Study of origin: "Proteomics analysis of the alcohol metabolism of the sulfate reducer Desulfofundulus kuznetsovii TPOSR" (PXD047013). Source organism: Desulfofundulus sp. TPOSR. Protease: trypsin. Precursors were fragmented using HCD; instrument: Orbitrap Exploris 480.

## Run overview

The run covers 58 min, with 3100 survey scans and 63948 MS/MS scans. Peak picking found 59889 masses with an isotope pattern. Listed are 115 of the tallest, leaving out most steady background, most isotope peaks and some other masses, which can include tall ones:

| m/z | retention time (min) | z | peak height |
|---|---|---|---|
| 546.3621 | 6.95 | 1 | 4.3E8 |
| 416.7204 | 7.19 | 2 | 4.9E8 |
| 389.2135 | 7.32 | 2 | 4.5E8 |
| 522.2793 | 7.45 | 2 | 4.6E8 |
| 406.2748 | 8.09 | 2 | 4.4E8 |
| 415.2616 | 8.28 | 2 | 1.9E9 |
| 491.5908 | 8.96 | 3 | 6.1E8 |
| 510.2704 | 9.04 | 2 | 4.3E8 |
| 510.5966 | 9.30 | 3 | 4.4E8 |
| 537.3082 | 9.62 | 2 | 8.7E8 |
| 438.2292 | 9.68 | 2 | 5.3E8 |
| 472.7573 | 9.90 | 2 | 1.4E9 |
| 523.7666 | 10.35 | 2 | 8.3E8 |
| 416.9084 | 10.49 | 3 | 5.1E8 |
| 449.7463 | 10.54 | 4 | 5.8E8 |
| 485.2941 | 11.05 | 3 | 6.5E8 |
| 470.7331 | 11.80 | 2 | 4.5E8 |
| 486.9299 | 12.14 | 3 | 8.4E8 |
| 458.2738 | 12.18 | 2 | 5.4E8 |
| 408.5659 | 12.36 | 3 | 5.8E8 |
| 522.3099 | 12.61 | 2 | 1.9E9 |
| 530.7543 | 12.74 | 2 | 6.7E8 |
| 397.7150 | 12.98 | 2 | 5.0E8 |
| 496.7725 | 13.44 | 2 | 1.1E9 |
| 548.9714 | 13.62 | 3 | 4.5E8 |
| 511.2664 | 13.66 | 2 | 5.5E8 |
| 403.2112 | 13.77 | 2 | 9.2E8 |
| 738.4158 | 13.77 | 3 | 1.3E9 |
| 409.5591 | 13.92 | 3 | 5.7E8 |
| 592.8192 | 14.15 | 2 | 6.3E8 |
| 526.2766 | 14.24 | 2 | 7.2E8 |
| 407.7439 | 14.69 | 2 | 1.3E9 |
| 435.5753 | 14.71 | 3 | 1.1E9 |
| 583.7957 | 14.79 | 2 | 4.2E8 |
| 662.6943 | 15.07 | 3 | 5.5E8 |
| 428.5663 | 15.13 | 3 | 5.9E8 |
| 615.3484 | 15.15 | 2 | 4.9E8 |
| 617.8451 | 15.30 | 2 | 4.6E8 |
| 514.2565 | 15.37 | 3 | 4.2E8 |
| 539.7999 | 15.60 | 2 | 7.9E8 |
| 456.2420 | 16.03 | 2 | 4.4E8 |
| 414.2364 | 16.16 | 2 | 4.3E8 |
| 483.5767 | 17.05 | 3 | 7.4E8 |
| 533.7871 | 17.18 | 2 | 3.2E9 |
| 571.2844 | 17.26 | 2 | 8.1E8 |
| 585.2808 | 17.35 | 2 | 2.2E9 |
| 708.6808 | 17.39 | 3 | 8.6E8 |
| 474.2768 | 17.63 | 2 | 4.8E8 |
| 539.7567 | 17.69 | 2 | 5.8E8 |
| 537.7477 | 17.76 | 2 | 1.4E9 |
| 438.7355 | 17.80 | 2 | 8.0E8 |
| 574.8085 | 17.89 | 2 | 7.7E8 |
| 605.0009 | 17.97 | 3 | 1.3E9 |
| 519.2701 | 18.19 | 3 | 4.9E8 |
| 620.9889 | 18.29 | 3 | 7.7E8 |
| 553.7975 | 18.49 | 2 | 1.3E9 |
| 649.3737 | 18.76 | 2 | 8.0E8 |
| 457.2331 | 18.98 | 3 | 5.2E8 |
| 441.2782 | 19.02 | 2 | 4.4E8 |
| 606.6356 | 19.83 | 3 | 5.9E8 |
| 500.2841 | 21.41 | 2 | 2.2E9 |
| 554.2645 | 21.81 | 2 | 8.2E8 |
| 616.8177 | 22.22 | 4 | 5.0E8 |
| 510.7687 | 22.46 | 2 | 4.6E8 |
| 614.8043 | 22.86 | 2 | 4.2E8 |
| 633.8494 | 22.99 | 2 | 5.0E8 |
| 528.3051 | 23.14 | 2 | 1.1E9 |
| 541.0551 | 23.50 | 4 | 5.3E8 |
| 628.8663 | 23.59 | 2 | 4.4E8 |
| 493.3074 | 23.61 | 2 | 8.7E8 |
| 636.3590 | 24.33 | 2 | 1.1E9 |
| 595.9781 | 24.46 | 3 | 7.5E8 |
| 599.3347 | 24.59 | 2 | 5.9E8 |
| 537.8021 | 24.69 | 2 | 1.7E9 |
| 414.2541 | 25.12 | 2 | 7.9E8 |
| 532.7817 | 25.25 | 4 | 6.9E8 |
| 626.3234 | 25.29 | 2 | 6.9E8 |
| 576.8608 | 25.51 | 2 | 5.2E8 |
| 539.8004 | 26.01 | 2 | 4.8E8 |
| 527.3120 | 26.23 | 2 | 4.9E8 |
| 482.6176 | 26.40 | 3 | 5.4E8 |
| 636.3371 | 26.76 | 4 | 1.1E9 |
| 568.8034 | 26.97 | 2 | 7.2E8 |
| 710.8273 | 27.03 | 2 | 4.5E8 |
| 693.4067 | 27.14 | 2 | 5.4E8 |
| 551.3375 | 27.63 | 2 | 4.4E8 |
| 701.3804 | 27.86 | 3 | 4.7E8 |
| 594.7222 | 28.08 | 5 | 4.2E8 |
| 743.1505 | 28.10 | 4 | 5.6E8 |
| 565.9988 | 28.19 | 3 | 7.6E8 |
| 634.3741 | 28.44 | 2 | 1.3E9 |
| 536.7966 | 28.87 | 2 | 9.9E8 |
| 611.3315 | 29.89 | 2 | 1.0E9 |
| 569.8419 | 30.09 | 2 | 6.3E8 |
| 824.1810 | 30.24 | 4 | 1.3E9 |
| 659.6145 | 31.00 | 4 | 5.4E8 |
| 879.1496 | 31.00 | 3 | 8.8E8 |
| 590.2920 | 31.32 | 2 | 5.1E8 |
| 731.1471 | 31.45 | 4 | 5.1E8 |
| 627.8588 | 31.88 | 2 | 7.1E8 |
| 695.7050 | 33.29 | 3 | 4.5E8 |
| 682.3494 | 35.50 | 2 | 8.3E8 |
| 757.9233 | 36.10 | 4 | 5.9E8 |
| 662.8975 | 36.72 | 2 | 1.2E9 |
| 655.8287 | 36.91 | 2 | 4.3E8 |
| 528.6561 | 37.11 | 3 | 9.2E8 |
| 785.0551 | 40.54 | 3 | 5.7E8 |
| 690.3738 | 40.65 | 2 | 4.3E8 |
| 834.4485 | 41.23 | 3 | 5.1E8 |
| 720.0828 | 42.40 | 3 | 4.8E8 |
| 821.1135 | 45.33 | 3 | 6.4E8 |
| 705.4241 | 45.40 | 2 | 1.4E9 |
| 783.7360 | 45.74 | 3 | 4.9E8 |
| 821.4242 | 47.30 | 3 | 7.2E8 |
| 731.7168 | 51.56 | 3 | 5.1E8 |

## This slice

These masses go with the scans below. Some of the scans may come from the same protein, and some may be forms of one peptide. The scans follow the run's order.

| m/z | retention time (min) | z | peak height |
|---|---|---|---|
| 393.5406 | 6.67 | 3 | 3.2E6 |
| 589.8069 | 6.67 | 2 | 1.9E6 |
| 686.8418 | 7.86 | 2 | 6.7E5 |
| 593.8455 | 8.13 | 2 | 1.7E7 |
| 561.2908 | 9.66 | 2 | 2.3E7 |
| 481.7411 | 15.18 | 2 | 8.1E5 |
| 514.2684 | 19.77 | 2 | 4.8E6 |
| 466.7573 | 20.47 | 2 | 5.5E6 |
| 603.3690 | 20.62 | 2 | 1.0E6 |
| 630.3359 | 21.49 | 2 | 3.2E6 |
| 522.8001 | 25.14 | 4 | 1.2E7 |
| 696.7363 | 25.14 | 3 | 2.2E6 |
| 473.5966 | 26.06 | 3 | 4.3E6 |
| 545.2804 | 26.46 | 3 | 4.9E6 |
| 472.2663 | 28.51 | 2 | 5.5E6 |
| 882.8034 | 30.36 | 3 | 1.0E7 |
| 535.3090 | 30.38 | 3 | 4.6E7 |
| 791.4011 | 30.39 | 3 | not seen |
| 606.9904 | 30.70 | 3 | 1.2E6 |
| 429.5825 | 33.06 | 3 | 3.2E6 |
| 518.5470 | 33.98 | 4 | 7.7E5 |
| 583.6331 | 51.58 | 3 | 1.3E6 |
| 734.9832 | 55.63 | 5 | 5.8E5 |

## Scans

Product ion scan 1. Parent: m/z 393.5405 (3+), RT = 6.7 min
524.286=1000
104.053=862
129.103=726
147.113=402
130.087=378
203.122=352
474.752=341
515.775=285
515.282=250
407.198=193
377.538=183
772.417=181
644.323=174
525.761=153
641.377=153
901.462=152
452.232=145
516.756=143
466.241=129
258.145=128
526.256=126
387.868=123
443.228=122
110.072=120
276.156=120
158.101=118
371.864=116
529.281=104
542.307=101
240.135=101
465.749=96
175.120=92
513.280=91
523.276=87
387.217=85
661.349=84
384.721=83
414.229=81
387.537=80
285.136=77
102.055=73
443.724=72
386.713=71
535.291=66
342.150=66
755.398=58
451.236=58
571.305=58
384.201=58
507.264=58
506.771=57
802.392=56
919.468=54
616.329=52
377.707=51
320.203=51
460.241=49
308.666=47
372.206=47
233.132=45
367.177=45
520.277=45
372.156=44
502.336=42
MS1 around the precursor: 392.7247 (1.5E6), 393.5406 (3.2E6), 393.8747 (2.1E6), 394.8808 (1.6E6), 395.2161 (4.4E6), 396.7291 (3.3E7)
Top hit: MVRQEKMEK (secure)
Protein: ATP-dependent protease ATPase subunit HslU (hslU, A0A1M6EY39, Desulfofundulus thermosubterraneus)
Fragment annotation:
102.055	imm. E
104.053	imm. M
129.103	y1-H2O
130.087	y1-NH3
147.113	y1
203.122	a2
258.145	b4 2+
276.156	y2
377.707	b6-H2O 2+
386.713	b6 2+
387.217	b3
387.537	p-H2O 3+
387.868	p-NH3 3+
407.198	y3
443.228	b7-H2O 2+
443.724	b7-NH3 2+
452.232	b7 2+
465.749	y7-H2O 2+
466.241	y7-NH3 2+
474.752	y7 2+
513.280	VRQE internal
515.282	b4
515.775	y8-NH3 2+
516.756	b8 2+
524.286	y8 2+
535.291	y4
542.307	RQEK internal
616.329	a5
644.323	b5
755.398	b6-NH3
772.417	b6

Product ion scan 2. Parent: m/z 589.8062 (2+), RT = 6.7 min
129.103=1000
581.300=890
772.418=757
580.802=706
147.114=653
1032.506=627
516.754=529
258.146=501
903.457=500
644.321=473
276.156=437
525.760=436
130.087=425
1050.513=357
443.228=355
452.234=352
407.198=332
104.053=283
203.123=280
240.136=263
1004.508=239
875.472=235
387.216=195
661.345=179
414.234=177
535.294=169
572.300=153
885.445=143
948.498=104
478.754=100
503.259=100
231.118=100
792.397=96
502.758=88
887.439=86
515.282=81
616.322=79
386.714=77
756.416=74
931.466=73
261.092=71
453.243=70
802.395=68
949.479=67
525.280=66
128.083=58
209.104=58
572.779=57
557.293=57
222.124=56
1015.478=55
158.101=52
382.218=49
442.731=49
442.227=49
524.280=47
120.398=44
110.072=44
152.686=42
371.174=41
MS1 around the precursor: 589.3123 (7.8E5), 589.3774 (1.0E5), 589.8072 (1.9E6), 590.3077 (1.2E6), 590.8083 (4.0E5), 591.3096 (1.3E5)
Same neutral mass as scan 1, at another charge and at about the same time. Shared peaks include that scan's b6 2+, b7 2+, b8 2+, y1, y2, y3, y4 and y8 2+.
Top hit: MVRQEKMEK (secure)
Protein: ATP-dependent protease ATPase subunit HslU (hslU, A0A1M6EY39, Desulfofundulus thermosubterraneus)
Fragment annotation:
104.053	imm. M
129.103	y1-H2O
130.087	y1-NH3
147.114	y1
203.123	a2
231.118	b2
258.146	b4 2+
261.092	ME internal
276.156	y2
386.714	b6 2+
387.216	b3
407.198	y3
443.228	b7-H2O 2+
452.234	b7 2+
515.282	b4
516.754	b8 2+
524.280	y8 2+
535.294	y4
580.802	p-H2O 2+
581.300	p-NH3 2+
616.322	a5
644.321	b5
772.418	b6
792.397	y6
885.445	b7-H2O
903.457	b7
931.466	y7-NH3
948.498	y7
1004.508	a8
1015.478	b8-NH3
1032.506	b8

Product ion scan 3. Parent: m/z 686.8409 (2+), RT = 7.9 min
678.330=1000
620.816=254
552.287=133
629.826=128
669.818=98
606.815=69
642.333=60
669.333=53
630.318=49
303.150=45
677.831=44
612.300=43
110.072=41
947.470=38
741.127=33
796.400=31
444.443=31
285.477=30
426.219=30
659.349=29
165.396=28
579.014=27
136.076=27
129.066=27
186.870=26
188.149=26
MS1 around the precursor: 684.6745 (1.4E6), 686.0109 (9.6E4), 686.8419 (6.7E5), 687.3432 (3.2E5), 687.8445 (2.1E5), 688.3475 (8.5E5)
Top hit: YREQLQERHN (probable)
Protein: DNA integrity scanning protein DisA (disA, A0A1M6MKQ6, Desulfofundulus thermosubterraneus)
Fragment annotation:
110.072	imm. H
136.076	imm. Y
303.150	b2-NH3
426.219	y3
552.287	b8 2+
612.300	b9-NH3 2+
620.816	b9 2+
677.831	p-H2O 2+
678.330	p-NH3 2+
796.400	y6
947.470	b7

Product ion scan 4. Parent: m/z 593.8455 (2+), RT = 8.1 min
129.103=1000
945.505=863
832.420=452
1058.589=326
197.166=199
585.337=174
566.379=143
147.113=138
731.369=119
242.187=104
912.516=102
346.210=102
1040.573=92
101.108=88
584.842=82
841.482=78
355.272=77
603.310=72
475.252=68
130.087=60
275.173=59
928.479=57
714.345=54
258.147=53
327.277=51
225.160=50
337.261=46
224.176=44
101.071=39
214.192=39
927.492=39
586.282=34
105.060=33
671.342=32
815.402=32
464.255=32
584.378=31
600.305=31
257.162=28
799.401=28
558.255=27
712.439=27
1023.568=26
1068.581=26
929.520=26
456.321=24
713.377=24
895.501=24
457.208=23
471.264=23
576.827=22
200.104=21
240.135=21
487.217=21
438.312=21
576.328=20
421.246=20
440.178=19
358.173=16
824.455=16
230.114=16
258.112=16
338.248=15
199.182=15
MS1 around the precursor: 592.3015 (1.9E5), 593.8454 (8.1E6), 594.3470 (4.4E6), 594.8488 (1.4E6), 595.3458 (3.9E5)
Top hit: KILTQQEAQK (secure)
Protein: ATP-dependent protease ATPase subunit HslU (hslU, A0A1M6EY39, Desulfofundulus thermosubterraneus)
Fragment annotation:
101.071	imm. Q
101.108	a1
129.103	y1-H2O
130.087	y1-NH3
147.113	y1
200.104	AQ internal
214.192	a2
224.176	b2-H2O
225.160	b2-NH3
230.114	TQ internal
242.187	b2
257.162	y2-H2O
258.112	QE internal
258.147	y2-NH3
275.173	y2
327.277	a3
337.261	b3-H2O
338.248	b3-NH3
346.210	y3
355.272	b3
358.173	TQQ internal
421.246	b7 2+
438.312	b4-H2O
456.321	b4
457.208	QQEA internal
464.255	y8-H2O 2+
475.252	y4
487.217	TQQE internal
584.378	b5
584.842	p-H2O 2+
585.337	p-NH3 2+
586.282	y5-NH3
603.310	y5
712.439	b6
714.345	y6-NH3
731.369	y6
824.455	b7-NH3
832.420	y7
841.482	b7
895.501	b8-NH3
912.516	b8
927.492	y8-H2O
928.479	y8-NH3
945.505	y8
1040.573	b9
1058.589	y9

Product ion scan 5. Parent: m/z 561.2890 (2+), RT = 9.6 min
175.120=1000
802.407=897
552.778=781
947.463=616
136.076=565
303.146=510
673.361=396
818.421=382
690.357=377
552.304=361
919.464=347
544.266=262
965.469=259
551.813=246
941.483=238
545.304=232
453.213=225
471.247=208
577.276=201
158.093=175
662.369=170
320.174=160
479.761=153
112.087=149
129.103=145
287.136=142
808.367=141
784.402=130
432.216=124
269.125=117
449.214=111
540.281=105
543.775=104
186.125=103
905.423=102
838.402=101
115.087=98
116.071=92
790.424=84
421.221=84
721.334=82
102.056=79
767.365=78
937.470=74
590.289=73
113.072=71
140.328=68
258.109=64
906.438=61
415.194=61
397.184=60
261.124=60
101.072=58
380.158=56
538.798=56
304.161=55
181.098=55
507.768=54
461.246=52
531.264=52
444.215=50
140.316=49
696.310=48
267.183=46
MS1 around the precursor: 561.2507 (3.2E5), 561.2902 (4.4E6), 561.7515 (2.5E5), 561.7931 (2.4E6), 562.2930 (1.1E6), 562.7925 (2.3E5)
Compared with scan 3, this peptide measures about 251.10 Da lighter. The peaks in common include scan 3's b7. Shifted by that mass: scan 3's y3 to 175.120 (y1 here), y6 to 545.304 (y4 here).
Top hit: YREQLQER (secure)
Protein: DNA integrity scanning protein DisA (disA, A0A1M6MKQ6, Desulfofundulus thermosubterraneus)
Fragment annotation:
101.072	imm. Q
102.056	imm. E
112.087	imm. R-NH3
136.076	imm. Y
158.093	y1-NH3
175.120	y1
258.109	EQ internal
287.136	y2-NH3
303.146	b2-NH3
304.161	y2
320.174	b2
415.194	y3-NH3
421.221	a3
432.216	y3
449.214	b3
471.247	y7-NH3 2+
479.761	y7 2+
545.304	y4
552.778	p-NH3 2+
577.276	b4
673.361	y5
690.357	b5
784.402	y6-H2O
790.424	a6
802.407	y6
818.421	b6
919.464	a7
941.483	y7-NH3
947.463	b7

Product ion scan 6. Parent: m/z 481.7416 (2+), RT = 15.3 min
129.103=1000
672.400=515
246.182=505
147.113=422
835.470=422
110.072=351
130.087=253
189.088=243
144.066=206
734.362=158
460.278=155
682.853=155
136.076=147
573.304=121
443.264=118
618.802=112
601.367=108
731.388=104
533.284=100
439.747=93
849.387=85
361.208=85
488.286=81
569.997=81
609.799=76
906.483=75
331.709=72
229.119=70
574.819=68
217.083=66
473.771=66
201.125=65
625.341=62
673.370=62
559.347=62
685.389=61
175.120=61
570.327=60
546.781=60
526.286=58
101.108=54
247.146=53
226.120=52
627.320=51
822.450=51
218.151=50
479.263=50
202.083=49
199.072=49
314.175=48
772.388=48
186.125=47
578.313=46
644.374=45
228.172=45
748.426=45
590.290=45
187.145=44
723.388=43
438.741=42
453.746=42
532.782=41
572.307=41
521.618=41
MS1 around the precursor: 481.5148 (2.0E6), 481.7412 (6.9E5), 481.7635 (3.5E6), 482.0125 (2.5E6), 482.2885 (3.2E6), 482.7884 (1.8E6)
Top hit: LDSNGGLMR (probable)
Protein: ADP-ribosyl-[dinitrogen reductase] hydrolase (GFC01_11045, A0A6N7IUJ7, Desulfofundulus thermobenzoicus)
Fragment annotation:
175.120	y1
201.125	a2
229.119	b2
533.284	y5
734.362	y7
849.387	y8
Apparently also in the isolation window: DTSLRVPHGESGKVVDVK (4+, m/z 481.52): y1 147.113, b2 217.083, y2 246.182, y3 361.208, y4 460.278, y5 559.347, b5 573.304, b8 906.483

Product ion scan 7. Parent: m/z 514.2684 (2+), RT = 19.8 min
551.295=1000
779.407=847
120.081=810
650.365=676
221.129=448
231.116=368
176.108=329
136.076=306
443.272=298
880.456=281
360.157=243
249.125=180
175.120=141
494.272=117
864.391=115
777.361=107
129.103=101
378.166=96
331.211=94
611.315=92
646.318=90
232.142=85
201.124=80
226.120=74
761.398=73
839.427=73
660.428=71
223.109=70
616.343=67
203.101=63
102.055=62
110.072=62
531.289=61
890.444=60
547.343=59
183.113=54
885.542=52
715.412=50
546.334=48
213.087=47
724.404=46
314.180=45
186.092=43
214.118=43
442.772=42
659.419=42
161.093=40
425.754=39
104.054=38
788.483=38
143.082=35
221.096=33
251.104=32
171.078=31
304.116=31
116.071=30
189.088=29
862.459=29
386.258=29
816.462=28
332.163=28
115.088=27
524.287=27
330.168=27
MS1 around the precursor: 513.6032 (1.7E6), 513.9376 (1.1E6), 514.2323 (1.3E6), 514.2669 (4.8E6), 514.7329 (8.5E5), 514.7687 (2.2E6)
Top hit: FTEVGYVGR (secure)
Protein: ATP-dependent protease ATPase subunit HslU (hslU, A0A1M6EY39, Desulfofundulus thermosubterraneus)
Fragment annotation:
102.055	imm. E
120.081	imm. F
136.076	imm. Y
175.120	y1
221.129	a2
231.116	b2-H2O
232.142	y2
249.125	b2
314.180	y3-NH3
330.168	TEV internal
331.211	y3
360.157	b3-H2O
378.166	b3
494.272	y4
551.295	y5
650.365	y6
761.398	y7-H2O
779.407	y7
880.456	y8
Apparently also in the isolation window: YSMDELNR (2+, m/z 514.23): b2 251.104, y4 531.289, y5 646.318, y6 777.361, y7 864.391

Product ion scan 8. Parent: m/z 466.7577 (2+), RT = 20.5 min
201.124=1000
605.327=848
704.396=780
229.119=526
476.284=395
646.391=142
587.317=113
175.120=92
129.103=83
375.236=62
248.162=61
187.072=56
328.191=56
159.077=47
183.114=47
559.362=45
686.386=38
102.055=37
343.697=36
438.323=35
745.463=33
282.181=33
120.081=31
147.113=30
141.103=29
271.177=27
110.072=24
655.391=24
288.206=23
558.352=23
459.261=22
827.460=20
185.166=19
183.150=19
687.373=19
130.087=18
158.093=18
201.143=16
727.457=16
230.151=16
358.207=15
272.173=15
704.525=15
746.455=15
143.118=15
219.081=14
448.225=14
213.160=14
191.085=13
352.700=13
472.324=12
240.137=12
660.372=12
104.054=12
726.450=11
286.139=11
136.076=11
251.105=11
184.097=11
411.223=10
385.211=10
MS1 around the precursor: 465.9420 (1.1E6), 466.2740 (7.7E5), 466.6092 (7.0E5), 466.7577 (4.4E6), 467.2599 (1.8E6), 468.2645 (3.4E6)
Top hit: DLVETSIR (secure)
Protein: ATP-dependent protease ATPase subunit HslU (hslU, A0A1M6EY39, Desulfofundulus thermosubterraneus)
Fragment annotation:
102.055	imm. E
158.093	y1-NH3
175.120	y1
185.166	LV-CO internal
201.124	a2
213.160	LV internal
229.119	b2
271.177	y2-NH3
288.206	y2
328.191	b3
343.697	y6-H2O 2+
352.700	y6 2+
358.207	y3-NH3
375.236	y3
459.261	y4-NH3
476.284	y4
587.317	y5-H2O
605.327	y5
686.386	y6-H2O
687.373	y6-NH3
704.396	y6

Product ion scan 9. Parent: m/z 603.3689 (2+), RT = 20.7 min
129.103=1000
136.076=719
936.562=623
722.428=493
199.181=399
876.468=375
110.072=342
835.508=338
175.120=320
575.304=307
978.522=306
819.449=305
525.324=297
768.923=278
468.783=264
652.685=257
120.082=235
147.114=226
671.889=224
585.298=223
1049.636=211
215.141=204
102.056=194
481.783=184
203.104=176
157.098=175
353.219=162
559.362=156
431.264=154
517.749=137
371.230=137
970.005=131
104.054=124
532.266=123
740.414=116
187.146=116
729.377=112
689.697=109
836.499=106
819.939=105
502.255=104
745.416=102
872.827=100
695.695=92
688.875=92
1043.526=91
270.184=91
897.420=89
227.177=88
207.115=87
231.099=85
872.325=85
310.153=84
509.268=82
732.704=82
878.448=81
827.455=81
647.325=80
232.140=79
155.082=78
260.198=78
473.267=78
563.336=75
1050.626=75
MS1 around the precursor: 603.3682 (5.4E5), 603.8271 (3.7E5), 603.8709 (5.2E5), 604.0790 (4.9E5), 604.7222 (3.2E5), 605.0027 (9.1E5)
Top hit: GVITIYKGNLK (secure)
Protein: DNA integrity scanning protein DisA (disA, A0A1M6MKQ6, Desulfofundulus thermosubterraneus)
Fragment annotation:
129.103	a2
136.076	imm. Y
147.114	y1
157.098	b2
187.146	IT-CO internal
215.141	IT internal
260.198	y2
270.184	b3
353.219	b4-H2O
371.230	b4
431.264	y4
468.783	y8 2+
525.324	y9 2+
559.362	y5
722.428	y6
835.508	y7
936.562	y8
1049.636	y9

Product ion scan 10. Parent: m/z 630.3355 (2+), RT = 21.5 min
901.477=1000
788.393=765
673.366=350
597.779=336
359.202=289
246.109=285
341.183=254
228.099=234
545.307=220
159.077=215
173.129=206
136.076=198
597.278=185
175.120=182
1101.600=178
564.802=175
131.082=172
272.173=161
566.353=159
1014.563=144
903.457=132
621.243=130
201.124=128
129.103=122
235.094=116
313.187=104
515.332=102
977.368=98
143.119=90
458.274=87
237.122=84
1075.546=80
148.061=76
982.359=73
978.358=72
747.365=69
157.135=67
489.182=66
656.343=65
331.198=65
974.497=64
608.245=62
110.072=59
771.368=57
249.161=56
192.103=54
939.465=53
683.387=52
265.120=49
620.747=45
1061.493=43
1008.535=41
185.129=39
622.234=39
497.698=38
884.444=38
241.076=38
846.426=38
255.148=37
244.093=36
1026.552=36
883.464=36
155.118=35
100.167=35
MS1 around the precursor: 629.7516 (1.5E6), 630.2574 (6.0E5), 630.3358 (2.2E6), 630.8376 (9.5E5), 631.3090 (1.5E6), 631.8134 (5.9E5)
Top hit: SASILDQSVSPR (secure)
Protein: DNA integrity scanning protein DisA (disA, A0A1M6MKQ6, Desulfofundulus thermosubterraneus)
Fragment annotation:
131.082	a2
159.077	b2
173.129	SI-CO internal
175.120	y1
201.124	SI internal
228.099	b3-H2O
244.093	DQ internal
246.109	b3
255.148	y2-NH3
272.173	y2
341.183	b4-H2O
359.202	y3
458.274	y4
545.307	y5
656.343	y6-NH3
673.366	y6
771.368	y7-NH3
788.393	y7
883.464	b9-H2O
884.444	b9-NH3
1014.563	y9
1101.600	y10

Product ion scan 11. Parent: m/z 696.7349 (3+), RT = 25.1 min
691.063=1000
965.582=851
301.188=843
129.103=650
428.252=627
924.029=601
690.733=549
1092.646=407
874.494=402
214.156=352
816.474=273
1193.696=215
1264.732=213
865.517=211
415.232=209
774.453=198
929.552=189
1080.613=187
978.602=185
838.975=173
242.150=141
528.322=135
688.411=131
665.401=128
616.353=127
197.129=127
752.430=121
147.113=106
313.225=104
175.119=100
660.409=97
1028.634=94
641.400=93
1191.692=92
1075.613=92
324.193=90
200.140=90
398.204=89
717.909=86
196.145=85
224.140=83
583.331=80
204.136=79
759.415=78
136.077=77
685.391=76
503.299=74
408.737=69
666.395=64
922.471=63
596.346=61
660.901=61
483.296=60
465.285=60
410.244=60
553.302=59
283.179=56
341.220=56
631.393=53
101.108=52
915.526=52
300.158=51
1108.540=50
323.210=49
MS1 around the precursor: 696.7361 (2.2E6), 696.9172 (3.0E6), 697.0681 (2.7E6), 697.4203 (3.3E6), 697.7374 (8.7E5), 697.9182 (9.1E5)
Top hit: QIVAELDKYVIGQKEAKR (secure)
Protein: ATP-dependent protease ATPase subunit HslU (hslU, A0A1M6EY39, Desulfofundulus thermosubterraneus)
Fragment annotation:
101.108	imm. K
136.077	imm. Y
175.119	y1
200.140	AK internal
214.156	a2
224.140	b2-H2O
242.150	b2
300.158	VAE internal
313.225	a3
323.210	b3-H2O
324.193	b3-NH3
341.220	b3
408.737	y7 2+
465.285	y8 2+
503.299	y4
583.331	y15 3+
596.346	y10 2+
616.353	y16 3+
631.393	y5
660.409	y11 2+
690.733	p-H2O 3+
691.063	p-NH3 3+
717.909	y12 2+
774.453	y13 2+
816.474	y7
838.975	y14 2+
874.494	y15 2+
915.526	y16-NH3 2+
924.029	y16 2+
929.552	y8
1028.634	y9
1191.692	y10

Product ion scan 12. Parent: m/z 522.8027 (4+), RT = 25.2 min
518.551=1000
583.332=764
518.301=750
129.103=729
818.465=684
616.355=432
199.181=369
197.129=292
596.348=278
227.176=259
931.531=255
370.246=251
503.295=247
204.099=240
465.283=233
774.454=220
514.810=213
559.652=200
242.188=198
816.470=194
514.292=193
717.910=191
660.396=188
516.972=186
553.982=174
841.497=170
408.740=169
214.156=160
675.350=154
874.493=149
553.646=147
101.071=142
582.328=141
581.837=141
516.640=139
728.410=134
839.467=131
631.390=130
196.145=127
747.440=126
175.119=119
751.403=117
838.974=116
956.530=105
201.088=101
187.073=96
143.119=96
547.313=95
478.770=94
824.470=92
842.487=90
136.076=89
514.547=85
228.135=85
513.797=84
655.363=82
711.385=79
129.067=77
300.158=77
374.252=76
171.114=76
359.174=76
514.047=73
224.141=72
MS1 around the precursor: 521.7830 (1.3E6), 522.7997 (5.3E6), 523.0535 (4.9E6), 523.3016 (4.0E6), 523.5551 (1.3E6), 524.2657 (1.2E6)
Same neutral mass as scan 11, in a different charge state and at about the same time. Shared peaks include scan 11's y10 2+, y11 2+, y12 2+, y13 2+, y14 2+, y15 2+, y15 3+ and y16 3+.
Top hit: QIVAELDKYVIGQKEAKR (secure)
Protein: ATP-dependent protease ATPase subunit HslU (hslU, A0A1M6EY39, Desulfofundulus thermosubterraneus)
Fragment annotation:
101.071	a1
136.076	imm. Y
143.119	VA-CO internal
171.114	VA internal
175.119	y1
201.088	AE internal
214.156	a2
224.141	b2-H2O
300.158	VAE internal
374.252	y3
408.740	y7 2+
465.283	y8 2+
503.295	y4
516.640	y13 3+
516.972	y13 3+ M+1
518.301	p-H2O 4+
518.551	p-NH3 4+
559.652	y14 3+
583.332	y15 3+
596.348	y10 2+
616.355	y16 3+
631.390	y5
660.396	y11 2+
717.910	y12 2+
751.403	b7-H2O
774.454	y13 2+
816.470	y7
838.974	y14 2+
874.493	y15 2+

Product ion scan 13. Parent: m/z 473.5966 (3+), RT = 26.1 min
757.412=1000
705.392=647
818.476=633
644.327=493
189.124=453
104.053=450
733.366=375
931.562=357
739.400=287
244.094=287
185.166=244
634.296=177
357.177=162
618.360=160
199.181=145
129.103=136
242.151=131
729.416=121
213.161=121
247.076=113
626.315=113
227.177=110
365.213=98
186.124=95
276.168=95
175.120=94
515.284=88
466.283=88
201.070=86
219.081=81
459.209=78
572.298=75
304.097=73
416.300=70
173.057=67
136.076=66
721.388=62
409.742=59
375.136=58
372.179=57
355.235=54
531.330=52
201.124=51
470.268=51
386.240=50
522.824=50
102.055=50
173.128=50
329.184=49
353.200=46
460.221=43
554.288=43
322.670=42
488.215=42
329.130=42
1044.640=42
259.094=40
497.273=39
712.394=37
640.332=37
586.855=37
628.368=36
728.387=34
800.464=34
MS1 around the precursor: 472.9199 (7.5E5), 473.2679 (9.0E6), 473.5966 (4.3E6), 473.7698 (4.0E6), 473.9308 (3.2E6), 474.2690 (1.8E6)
Top hit: MDGAIILSSDLKR (secure)
Protein: DNA integrity scanning protein DisA (disA, A0A1M6MKQ6, Desulfofundulus thermosubterraneus)
Fragment annotation:
104.053	imm. M
175.120	y1
219.081	a2
242.151	GAI internal
244.094	DGA internal
247.076	b2
304.097	b3
353.200	y6 2+
355.235	GAII internal
357.177	DGAI internal
375.136	b4
409.742	y7 2+
416.300	y3
466.283	y8 2+
488.215	b5
522.824	y9 2+
531.330	y4
586.855	y11 2+
618.360	y5
705.392	y6
800.464	y7-H2O
818.476	y7
931.562	y8
1044.640	y9
Apparently also in the isolation window: GKTVEELLG (2+, m/z 473.27): b2 186.124, y2 189.124, b4 386.240, b5 515.284, b6 644.327, b7 757.412

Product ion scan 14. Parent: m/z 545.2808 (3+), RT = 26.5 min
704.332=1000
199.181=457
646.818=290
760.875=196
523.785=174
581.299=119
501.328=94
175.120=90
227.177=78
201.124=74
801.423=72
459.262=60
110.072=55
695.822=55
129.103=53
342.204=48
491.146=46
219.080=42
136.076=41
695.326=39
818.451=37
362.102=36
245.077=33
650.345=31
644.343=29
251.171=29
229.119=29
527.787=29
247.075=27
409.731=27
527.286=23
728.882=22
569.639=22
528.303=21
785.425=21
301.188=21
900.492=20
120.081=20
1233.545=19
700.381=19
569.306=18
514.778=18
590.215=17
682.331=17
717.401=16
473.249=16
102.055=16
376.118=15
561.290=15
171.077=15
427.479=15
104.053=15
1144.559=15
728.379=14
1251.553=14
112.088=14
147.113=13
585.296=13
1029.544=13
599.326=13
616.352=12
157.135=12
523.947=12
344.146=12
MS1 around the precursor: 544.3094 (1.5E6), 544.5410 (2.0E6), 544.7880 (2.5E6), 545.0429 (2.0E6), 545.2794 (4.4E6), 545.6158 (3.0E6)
Top hit: LIDMDEVTTDAVRR (secure)
Protein: ATP-dependent protease ATPase subunit HslU (hslU, A0A1M6EY39, Desulfofundulus thermosubterraneus)
Fragment annotation:
102.055	imm. E
104.053	imm. M
112.088	imm. R-NH3
175.120	y1
199.181	a2
201.124	VT internal
219.080	DM-CO internal
227.177	b2
229.119	ID internal
245.077	DE internal
247.075	DM internal
342.204	b3
344.146	DEV internal
362.102	DMD internal
376.118	MDE internal
409.731	y7 2+
459.262	y8 2+
473.249	b4
491.146	DMDE internal
501.328	y4
514.778	y9-H2O 2+
523.785	y9 2+
581.299	y10 2+
599.326	y5-NH3
616.352	y5
646.818	y11 2+
695.326	y12-H2O 2+
695.822	y12-NH3 2+
700.381	y6-NH3
704.332	y12 2+
717.401	y6
760.875	y13 2+
801.423	y7-NH3
818.451	y7
900.492	y8-NH3
1029.544	y9-NH3
1144.559	y10-NH3

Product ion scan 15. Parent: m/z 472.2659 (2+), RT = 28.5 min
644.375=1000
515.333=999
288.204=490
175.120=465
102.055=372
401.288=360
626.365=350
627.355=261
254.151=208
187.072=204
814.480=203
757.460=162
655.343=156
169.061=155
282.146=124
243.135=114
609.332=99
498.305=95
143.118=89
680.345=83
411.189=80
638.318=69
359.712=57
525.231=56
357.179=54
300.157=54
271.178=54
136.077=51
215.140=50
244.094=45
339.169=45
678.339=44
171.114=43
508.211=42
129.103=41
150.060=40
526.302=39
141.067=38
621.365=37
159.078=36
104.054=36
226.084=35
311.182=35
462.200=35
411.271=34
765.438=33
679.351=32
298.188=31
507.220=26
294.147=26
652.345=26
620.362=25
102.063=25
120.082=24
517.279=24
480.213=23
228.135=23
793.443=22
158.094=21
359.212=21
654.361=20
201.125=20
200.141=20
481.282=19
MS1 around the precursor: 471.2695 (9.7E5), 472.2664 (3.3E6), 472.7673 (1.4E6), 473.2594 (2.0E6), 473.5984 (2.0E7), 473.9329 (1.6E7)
Top hit: EGLENILR (secure)
Protein: DNA integrity scanning protein DisA (disA, A0A1M6MKQ6, Desulfofundulus thermosubterraneus)
Fragment annotation:
102.055	a1
143.118	GL-CO internal
158.094	y1-NH3
159.078	a2
169.061	b2-H2O
171.114	GL internal
175.120	y1
187.072	b2
200.141	NI-CO internal
215.140	LE-CO internal
226.084	EN-H2O internal
228.135	NI internal
243.135	LE internal
244.094	EN internal
271.178	y2-NH3
282.146	b3-H2O
288.204	y2
300.157	b3
339.169	LEN-H2O internal
357.179	LEN internal
401.288	y3
411.189	b4-H2O
498.305	y4-NH3
515.333	y4
525.231	b5-H2O
626.365	y5-H2O
638.318	b6-H2O
644.375	y5
757.460	y6
814.480	y7

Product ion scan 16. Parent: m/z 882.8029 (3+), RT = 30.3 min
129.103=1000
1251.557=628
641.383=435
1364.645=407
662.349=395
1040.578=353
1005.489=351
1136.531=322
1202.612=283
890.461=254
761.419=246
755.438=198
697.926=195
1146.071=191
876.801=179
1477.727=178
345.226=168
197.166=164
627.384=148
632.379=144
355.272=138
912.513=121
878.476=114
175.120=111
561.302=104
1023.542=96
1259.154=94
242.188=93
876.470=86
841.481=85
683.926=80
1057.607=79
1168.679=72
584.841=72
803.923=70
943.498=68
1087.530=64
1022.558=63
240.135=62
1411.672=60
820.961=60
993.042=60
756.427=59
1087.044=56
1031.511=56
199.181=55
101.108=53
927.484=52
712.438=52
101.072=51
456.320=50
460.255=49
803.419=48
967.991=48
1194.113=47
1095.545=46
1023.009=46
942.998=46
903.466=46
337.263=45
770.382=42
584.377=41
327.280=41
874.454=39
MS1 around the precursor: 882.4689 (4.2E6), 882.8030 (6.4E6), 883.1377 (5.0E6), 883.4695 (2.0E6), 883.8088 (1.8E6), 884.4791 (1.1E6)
Top hit: KILTQQEAQKLIDMDEVTTDAVR at M+1 (probable); or KILTQQEAQKLIDMDEVTSEAVR at M+1 (outside chance)
Protein: ATP-dependent protease ATPase subunit HslU (hslU, A0A1M6EY39, Desulfofundulus thermosubterraneus)
Fragment annotation for the first candidate:
101.072	imm. Q
101.108	a1
175.120	y1
242.188	b2
327.280	a3
337.263	b3-H2O
345.226	y3
355.272	b3
456.320	b4
460.255	y4
561.302	y5
584.377	b5
584.841	b10 2+
632.379	b11-H2O 2+
641.383	b11 2+
662.349	y6
697.926	b12 2+
712.438	b6
755.438	b13 2+
761.419	y7
803.419	y14 2+
803.923	y14 2+ M+1
820.961	b14 2+
841.481	b7
876.470	p-H2O 3+
876.801	p-NH3 3+
878.476	b15 2+
890.461	y8
912.513	b8
942.998	b16 2+
943.498	b16 2+ M+1
1005.489	y9
1023.009	y18-NH3 2+
1023.542	b9-NH3
1031.511	y18 2+
1040.578	b9
1095.545	y19 2+
1136.531	y10
1146.071	y20 2+
1168.679	b10
1202.612	y21 2+
1251.557	y11
1259.154	y22 2+
1364.645	y12
1477.727	y13

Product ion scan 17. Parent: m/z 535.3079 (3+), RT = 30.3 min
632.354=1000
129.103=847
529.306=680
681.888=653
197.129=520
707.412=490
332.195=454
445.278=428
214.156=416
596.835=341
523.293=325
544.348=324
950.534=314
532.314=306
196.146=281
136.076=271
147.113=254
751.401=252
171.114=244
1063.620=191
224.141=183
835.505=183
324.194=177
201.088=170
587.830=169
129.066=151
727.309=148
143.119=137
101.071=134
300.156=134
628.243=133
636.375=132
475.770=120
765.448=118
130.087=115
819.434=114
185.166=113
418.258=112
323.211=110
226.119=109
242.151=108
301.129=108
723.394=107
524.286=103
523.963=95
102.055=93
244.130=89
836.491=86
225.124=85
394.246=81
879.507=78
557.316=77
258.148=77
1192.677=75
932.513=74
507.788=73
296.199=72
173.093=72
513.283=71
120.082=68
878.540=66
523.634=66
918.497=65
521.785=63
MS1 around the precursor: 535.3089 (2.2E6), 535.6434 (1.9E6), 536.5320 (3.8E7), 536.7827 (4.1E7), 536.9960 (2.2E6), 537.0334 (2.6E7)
Against scan 12, this peptide measures about 484.28 Da lighter. Moved by the same mass, divided by the ion's charge: scan 12's y5 to 147.113 (y1 here), y7 to 332.195 (y3 here), y11 2+ to 418.258 (y7 2+ here), y12 2+ to 475.770 (y8 2+ here), y13 2+ to 532.314 (y9 2+ here).
Top hit: QIVAELDKYVIGQK (secure)
Protein: ATP-dependent protease ATPase subunit HslU (hslU, A0A1M6EY39, Desulfofundulus thermosubterraneus)
Fragment annotation:
101.071	a1
102.055	imm. E
129.103	y1-H2O
130.087	y1-NH3
136.076	imm. Y
143.119	VA-CO internal
147.113	y1
171.114	VA internal
173.093	AE-CO internal
201.088	AE internal
214.156	a2
224.141	b2-H2O
225.124	b2-NH3
242.151	b2
244.130	DK internal
258.148	y2-NH3
300.156	VAE internal
323.211	b3-H2O
324.194	b3-NH3
332.195	y3
394.246	b4-H2O
418.258	y7 2+
445.278	y4
475.770	y8 2+
521.785	b9-H2O 2+
523.293	b5-H2O
529.306	p-H2O 3+
532.314	y9 2+
544.348	y5
587.830	y10-H2O 2+
596.835	y10 2+
632.354	y11 2+
636.375	b6-H2O
681.888	y12 2+
707.412	y6
751.401	b7-H2O
835.505	y7
950.534	y8
1063.620	y9

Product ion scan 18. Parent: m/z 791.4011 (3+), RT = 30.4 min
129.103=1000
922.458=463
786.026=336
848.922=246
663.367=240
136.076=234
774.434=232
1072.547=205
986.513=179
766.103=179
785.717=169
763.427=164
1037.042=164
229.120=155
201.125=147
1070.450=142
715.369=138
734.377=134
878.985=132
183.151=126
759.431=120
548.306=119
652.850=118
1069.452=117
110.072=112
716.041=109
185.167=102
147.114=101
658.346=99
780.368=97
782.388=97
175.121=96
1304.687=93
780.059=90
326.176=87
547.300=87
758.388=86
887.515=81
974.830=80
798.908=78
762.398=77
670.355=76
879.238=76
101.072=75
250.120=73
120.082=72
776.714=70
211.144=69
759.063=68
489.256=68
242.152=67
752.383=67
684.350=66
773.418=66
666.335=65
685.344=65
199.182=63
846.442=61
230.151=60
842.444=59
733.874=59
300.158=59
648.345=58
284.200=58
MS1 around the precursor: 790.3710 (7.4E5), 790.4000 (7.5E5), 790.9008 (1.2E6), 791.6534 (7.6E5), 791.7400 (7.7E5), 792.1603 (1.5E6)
Top hit: VEATKFTEVGYVGRDVESMVR (probable)
Protein: ATP-dependent protease ATPase subunit HslU (hslU, A0A1M6EY39, Desulfofundulus thermosubterraneus)
Fragment annotation:
120.082	imm. F
136.076	imm. Y
175.121	y1
201.125	a2
229.120	b2
300.158	b3
658.346	b6-H2O
684.350	y12 2+
715.369	y19 3+
733.874	y13 2+
758.388	y20 3+
785.717	p-NH3 3+
848.922	y15 2+
922.458	y16 2+
986.513	y17 2+
1037.042	y18 2+
1072.547	y19 2+

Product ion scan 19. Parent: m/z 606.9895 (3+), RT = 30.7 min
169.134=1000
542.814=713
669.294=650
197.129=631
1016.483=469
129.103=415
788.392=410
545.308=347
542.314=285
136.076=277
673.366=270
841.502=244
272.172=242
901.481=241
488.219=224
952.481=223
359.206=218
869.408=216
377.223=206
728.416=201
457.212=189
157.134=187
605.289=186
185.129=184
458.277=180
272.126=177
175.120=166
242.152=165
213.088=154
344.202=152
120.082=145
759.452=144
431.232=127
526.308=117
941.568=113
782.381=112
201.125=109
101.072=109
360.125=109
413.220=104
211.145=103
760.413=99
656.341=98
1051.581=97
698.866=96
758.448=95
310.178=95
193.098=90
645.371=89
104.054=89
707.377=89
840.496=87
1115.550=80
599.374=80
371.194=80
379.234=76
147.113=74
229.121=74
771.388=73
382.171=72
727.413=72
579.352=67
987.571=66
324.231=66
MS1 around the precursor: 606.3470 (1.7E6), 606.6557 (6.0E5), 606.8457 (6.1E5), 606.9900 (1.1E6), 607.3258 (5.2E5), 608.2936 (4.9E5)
Top hit: ALGYPGSASILDQSVSPR at M+1 (secure)
Protein: DNA integrity scanning protein DisA (disA, A0A1M6MKQ6, Desulfofundulus thermosubterraneus)
Fragment annotation:
101.072	imm. Q
136.076	imm. Y
157.134	a2
175.120	y1
185.129	b2
242.152	b3
272.172	y2
359.206	y3
371.194	SVSP internal
431.232	LGYP internal
458.277	y4
545.308	y5
656.341	y6-NH3
673.366	y6
698.866	y14-NH3 2+
707.377	y14 2+
788.392	y7
901.481	y8

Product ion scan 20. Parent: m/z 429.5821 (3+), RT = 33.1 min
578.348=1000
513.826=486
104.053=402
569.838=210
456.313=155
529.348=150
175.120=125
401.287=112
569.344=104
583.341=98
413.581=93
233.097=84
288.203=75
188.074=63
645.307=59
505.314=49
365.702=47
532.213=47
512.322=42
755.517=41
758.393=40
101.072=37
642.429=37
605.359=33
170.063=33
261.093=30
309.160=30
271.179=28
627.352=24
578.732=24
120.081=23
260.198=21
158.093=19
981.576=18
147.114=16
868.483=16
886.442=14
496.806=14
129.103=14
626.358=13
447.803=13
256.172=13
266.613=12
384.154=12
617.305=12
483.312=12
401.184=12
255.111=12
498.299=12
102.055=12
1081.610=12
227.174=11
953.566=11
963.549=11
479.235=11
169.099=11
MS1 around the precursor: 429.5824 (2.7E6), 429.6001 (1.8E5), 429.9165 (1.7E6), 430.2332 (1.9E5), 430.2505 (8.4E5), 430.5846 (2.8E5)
Top hit: MEDRLLQLLR (secure)
Protein: DNA integrity scanning protein DisA (disA, A0A1M6MKQ6, Desulfofundulus thermosubterraneus)
Fragment annotation:
101.072	imm. Q
102.055	imm. E
104.053	imm. M
158.093	y1-NH3
175.120	y1
227.174	LL internal
233.097	a2
261.093	b2
266.613	b4 2+
271.179	y2-NH3
288.203	y2
401.287	y3
447.803	y7-NH3 2+
456.313	y7 2+
505.314	y8-NH3 2+
512.322	y4-NH3
513.826	y8 2+
529.348	y4
532.213	b4
569.344	y9-H2O 2+
569.838	y9-NH3 2+
578.348	y9 2+
642.429	y5
645.307	b5
755.517	y6
758.393	b6
886.442	b7

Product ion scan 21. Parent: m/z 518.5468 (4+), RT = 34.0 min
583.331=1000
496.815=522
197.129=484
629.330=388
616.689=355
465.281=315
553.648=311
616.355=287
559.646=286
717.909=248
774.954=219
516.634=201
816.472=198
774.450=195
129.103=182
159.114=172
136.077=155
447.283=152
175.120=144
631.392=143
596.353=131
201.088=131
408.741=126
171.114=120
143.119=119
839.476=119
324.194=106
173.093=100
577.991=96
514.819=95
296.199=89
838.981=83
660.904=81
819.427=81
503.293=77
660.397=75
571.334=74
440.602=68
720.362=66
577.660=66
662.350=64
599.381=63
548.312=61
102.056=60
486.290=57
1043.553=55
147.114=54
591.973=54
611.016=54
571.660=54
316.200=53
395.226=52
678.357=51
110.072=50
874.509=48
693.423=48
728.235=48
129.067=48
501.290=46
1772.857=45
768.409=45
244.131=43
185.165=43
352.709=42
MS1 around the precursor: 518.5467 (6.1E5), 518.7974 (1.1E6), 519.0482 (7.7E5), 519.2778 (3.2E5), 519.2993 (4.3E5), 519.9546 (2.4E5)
Compared with scan 12, the neutral mass is about 17.02 Da lighter. Recurring here: that scan's y12 2+, y13 2+, y13 3+, y14 2+, y14 3+, y15 2+, y15 3+ and y16 3+.
Top hit: [Gln->pyro-Glu]-QIVAELDKYVIGQKEAKR (secure)
Protein: ATP-dependent protease ATPase subunit HslU (hslU, A0A1M6EY39, Desulfofundulus thermosubterraneus)
Fragment annotation:
102.056	imm. E
136.077	imm. Y
143.119	VA-CO internal
171.114	VA internal
173.093	AE-CO internal
175.120	y1
197.129	a2
201.088	AE internal
244.131	DK internal
296.199	a3
316.200	y5 2+
324.194	b3
395.226	b4
408.741	y7 2+
440.602	y11 3+
465.281	y8 2+
503.293	y4
514.819	y9 2+
516.634	y13 3+
559.646	y14 3+
583.331	y15 3+
596.353	y10 2+
616.355	y16 3+
616.689	y16 3+ M+1
631.392	y5
660.397	y11 2+
660.904	y11 2+ M+1
717.909	y12 2+
774.450	y13 2+
774.954	y13 2+ M+1
816.472	y7
838.981	y14 2+
839.476	y14 2+ M+1
874.509	y15 2+
1043.553	b9

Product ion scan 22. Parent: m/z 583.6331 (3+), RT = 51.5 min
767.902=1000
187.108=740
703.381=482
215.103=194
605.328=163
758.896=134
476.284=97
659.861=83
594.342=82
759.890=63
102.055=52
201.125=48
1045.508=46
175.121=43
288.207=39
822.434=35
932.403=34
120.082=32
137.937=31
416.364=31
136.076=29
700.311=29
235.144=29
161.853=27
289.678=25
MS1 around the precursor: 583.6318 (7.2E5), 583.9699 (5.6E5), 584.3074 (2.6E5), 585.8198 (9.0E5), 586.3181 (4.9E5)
Relative to scan 8, the neutral mass is about 816.38 Da heavier. Recurring here: scan 8's y1, y2, y4 and y5. Moved by the same mass: scan 8's b2 to 1045.508 (b9 here).
Top hit: DVESMVRDLVETSIR (probable)
Protein: ATP-dependent protease ATPase subunit HslU (hslU, A0A1M6EY39, Desulfofundulus thermosubterraneus)
Fragment annotation:
102.055	imm. E
175.121	y1
187.108	a2
201.125	SI internal
215.103	b2
288.207	y2
476.284	y4
594.342	y10 2+
605.328	y5
659.861	y11 2+
703.381	y12 2+
758.896	y13-H2O 2+
767.902	y13 2+
1045.508	b9

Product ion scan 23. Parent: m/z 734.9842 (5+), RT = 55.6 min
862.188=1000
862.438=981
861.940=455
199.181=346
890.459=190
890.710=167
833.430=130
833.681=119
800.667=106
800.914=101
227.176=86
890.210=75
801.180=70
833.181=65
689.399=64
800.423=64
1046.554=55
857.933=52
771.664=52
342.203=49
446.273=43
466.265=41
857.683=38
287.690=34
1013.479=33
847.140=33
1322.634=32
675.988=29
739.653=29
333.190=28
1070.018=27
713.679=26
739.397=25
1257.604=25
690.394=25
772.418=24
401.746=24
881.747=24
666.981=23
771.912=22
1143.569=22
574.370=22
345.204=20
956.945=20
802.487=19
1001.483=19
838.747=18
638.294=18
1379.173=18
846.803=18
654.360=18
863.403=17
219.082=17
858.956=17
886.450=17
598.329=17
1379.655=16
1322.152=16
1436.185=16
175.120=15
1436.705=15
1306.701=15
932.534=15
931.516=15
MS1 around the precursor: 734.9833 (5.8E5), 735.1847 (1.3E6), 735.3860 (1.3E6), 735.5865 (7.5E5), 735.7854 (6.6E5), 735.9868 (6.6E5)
Against scan 14, this peptide measures about 2037.06 Da heavier. The peaks in common include that scan's b2, b3 and y1.
Top hit: LIDMDEVTTDAVRRAEEHGIIFLDEIDKIASR (probable)
Protein: ATP-dependent protease ATPase subunit HslU (hslU, A0A1M6EY39, Desulfofundulus thermosubterraneus)
Fragment annotation:
175.120	y1
199.181	a2
227.176	b2
287.690	y5 2+
333.190	y3
342.203	b3
345.204	y6 2+
401.746	y7 2+
446.273	y4
466.265	y8 2+
574.370	y5
689.399	y6
713.679	b19 3+
802.487	y7
846.803	y22 3+
847.140	y22 3+ M+1
931.516	y8
1046.554	y9
1070.018	b19 2+
1306.701	y11

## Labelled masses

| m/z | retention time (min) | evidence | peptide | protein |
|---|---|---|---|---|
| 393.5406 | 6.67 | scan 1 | MVRQEKMEK | hslU |
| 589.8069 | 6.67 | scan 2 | MVRQEKMEK | hslU |
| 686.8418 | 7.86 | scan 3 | YREQLQERHN | disA |
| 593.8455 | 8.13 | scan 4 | KILTQQEAQK | hslU |
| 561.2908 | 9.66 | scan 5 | YREQLQER | disA |
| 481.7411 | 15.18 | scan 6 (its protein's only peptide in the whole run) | LDSNGGLMR | ADP-ribosyl-[dinitrogen reductase] hydrolase (A0A6N7IUJ7) (rests on one peptide) |
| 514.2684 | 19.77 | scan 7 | FTEVGYVGR | hslU |
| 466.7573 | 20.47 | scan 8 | DLVETSIR | hslU |
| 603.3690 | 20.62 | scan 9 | GVITIYKGNLK | disA |
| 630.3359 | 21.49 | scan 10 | SASILDQSVSPR | disA |
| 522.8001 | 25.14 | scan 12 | QIVAELDKYVIGQKEAKR | hslU |
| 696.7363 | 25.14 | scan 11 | QIVAELDKYVIGQKEAKR | hslU |
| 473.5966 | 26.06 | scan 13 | MDGAIILSSDLKR | disA |
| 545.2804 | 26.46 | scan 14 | LIDMDEVTTDAVRR | hslU |
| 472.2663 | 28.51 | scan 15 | EGLENILR | disA |
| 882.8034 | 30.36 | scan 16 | KILTQQEAQKLIDMDEVTTDAVR at M+1 | hslU |
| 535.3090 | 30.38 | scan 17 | QIVAELDKYVIGQK | hslU |
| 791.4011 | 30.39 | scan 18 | VEATKFTEVGYVGRDVESMVR | hslU |
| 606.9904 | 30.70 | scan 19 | ALGYPGSASILDQSVSPR at M+1 | disA |
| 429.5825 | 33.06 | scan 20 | MEDRLLQLLR | disA |
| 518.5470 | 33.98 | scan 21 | [Gln->pyro-Glu]-QIVAELDKYVIGQKEAKR | hslU |
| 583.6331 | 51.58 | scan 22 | DVESMVRDLVETSIR | hslU |
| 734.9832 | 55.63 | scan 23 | LIDMDEVTTDAVRRAEEHGIIFLDEIDKIASR | hslU |

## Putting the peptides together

- Scans 1, 2, 4, 7, 8, 11, 12, 14, 16, 17, 18, 21, 22 and 23: 11 peptides of ATP-dependent protease ATPase subunit HslU (hslU, A0A1M6EY39, Desulfofundulus thermosubterraneus). These scans cover residues 8-25, 81-118 and 249-290 of its 469 residues.
- Scans 3, 5, 9, 10, 13, 15, 19 and 20: 8 peptides of DNA integrity scanning protein DisA (disA, A0A1M6MKQ6, Desulfofundulus thermosubterraneus). These scans cover residues 1-10, 20-27, 67-79, 124-134, 267-284 and 342-351 of its 351 residues.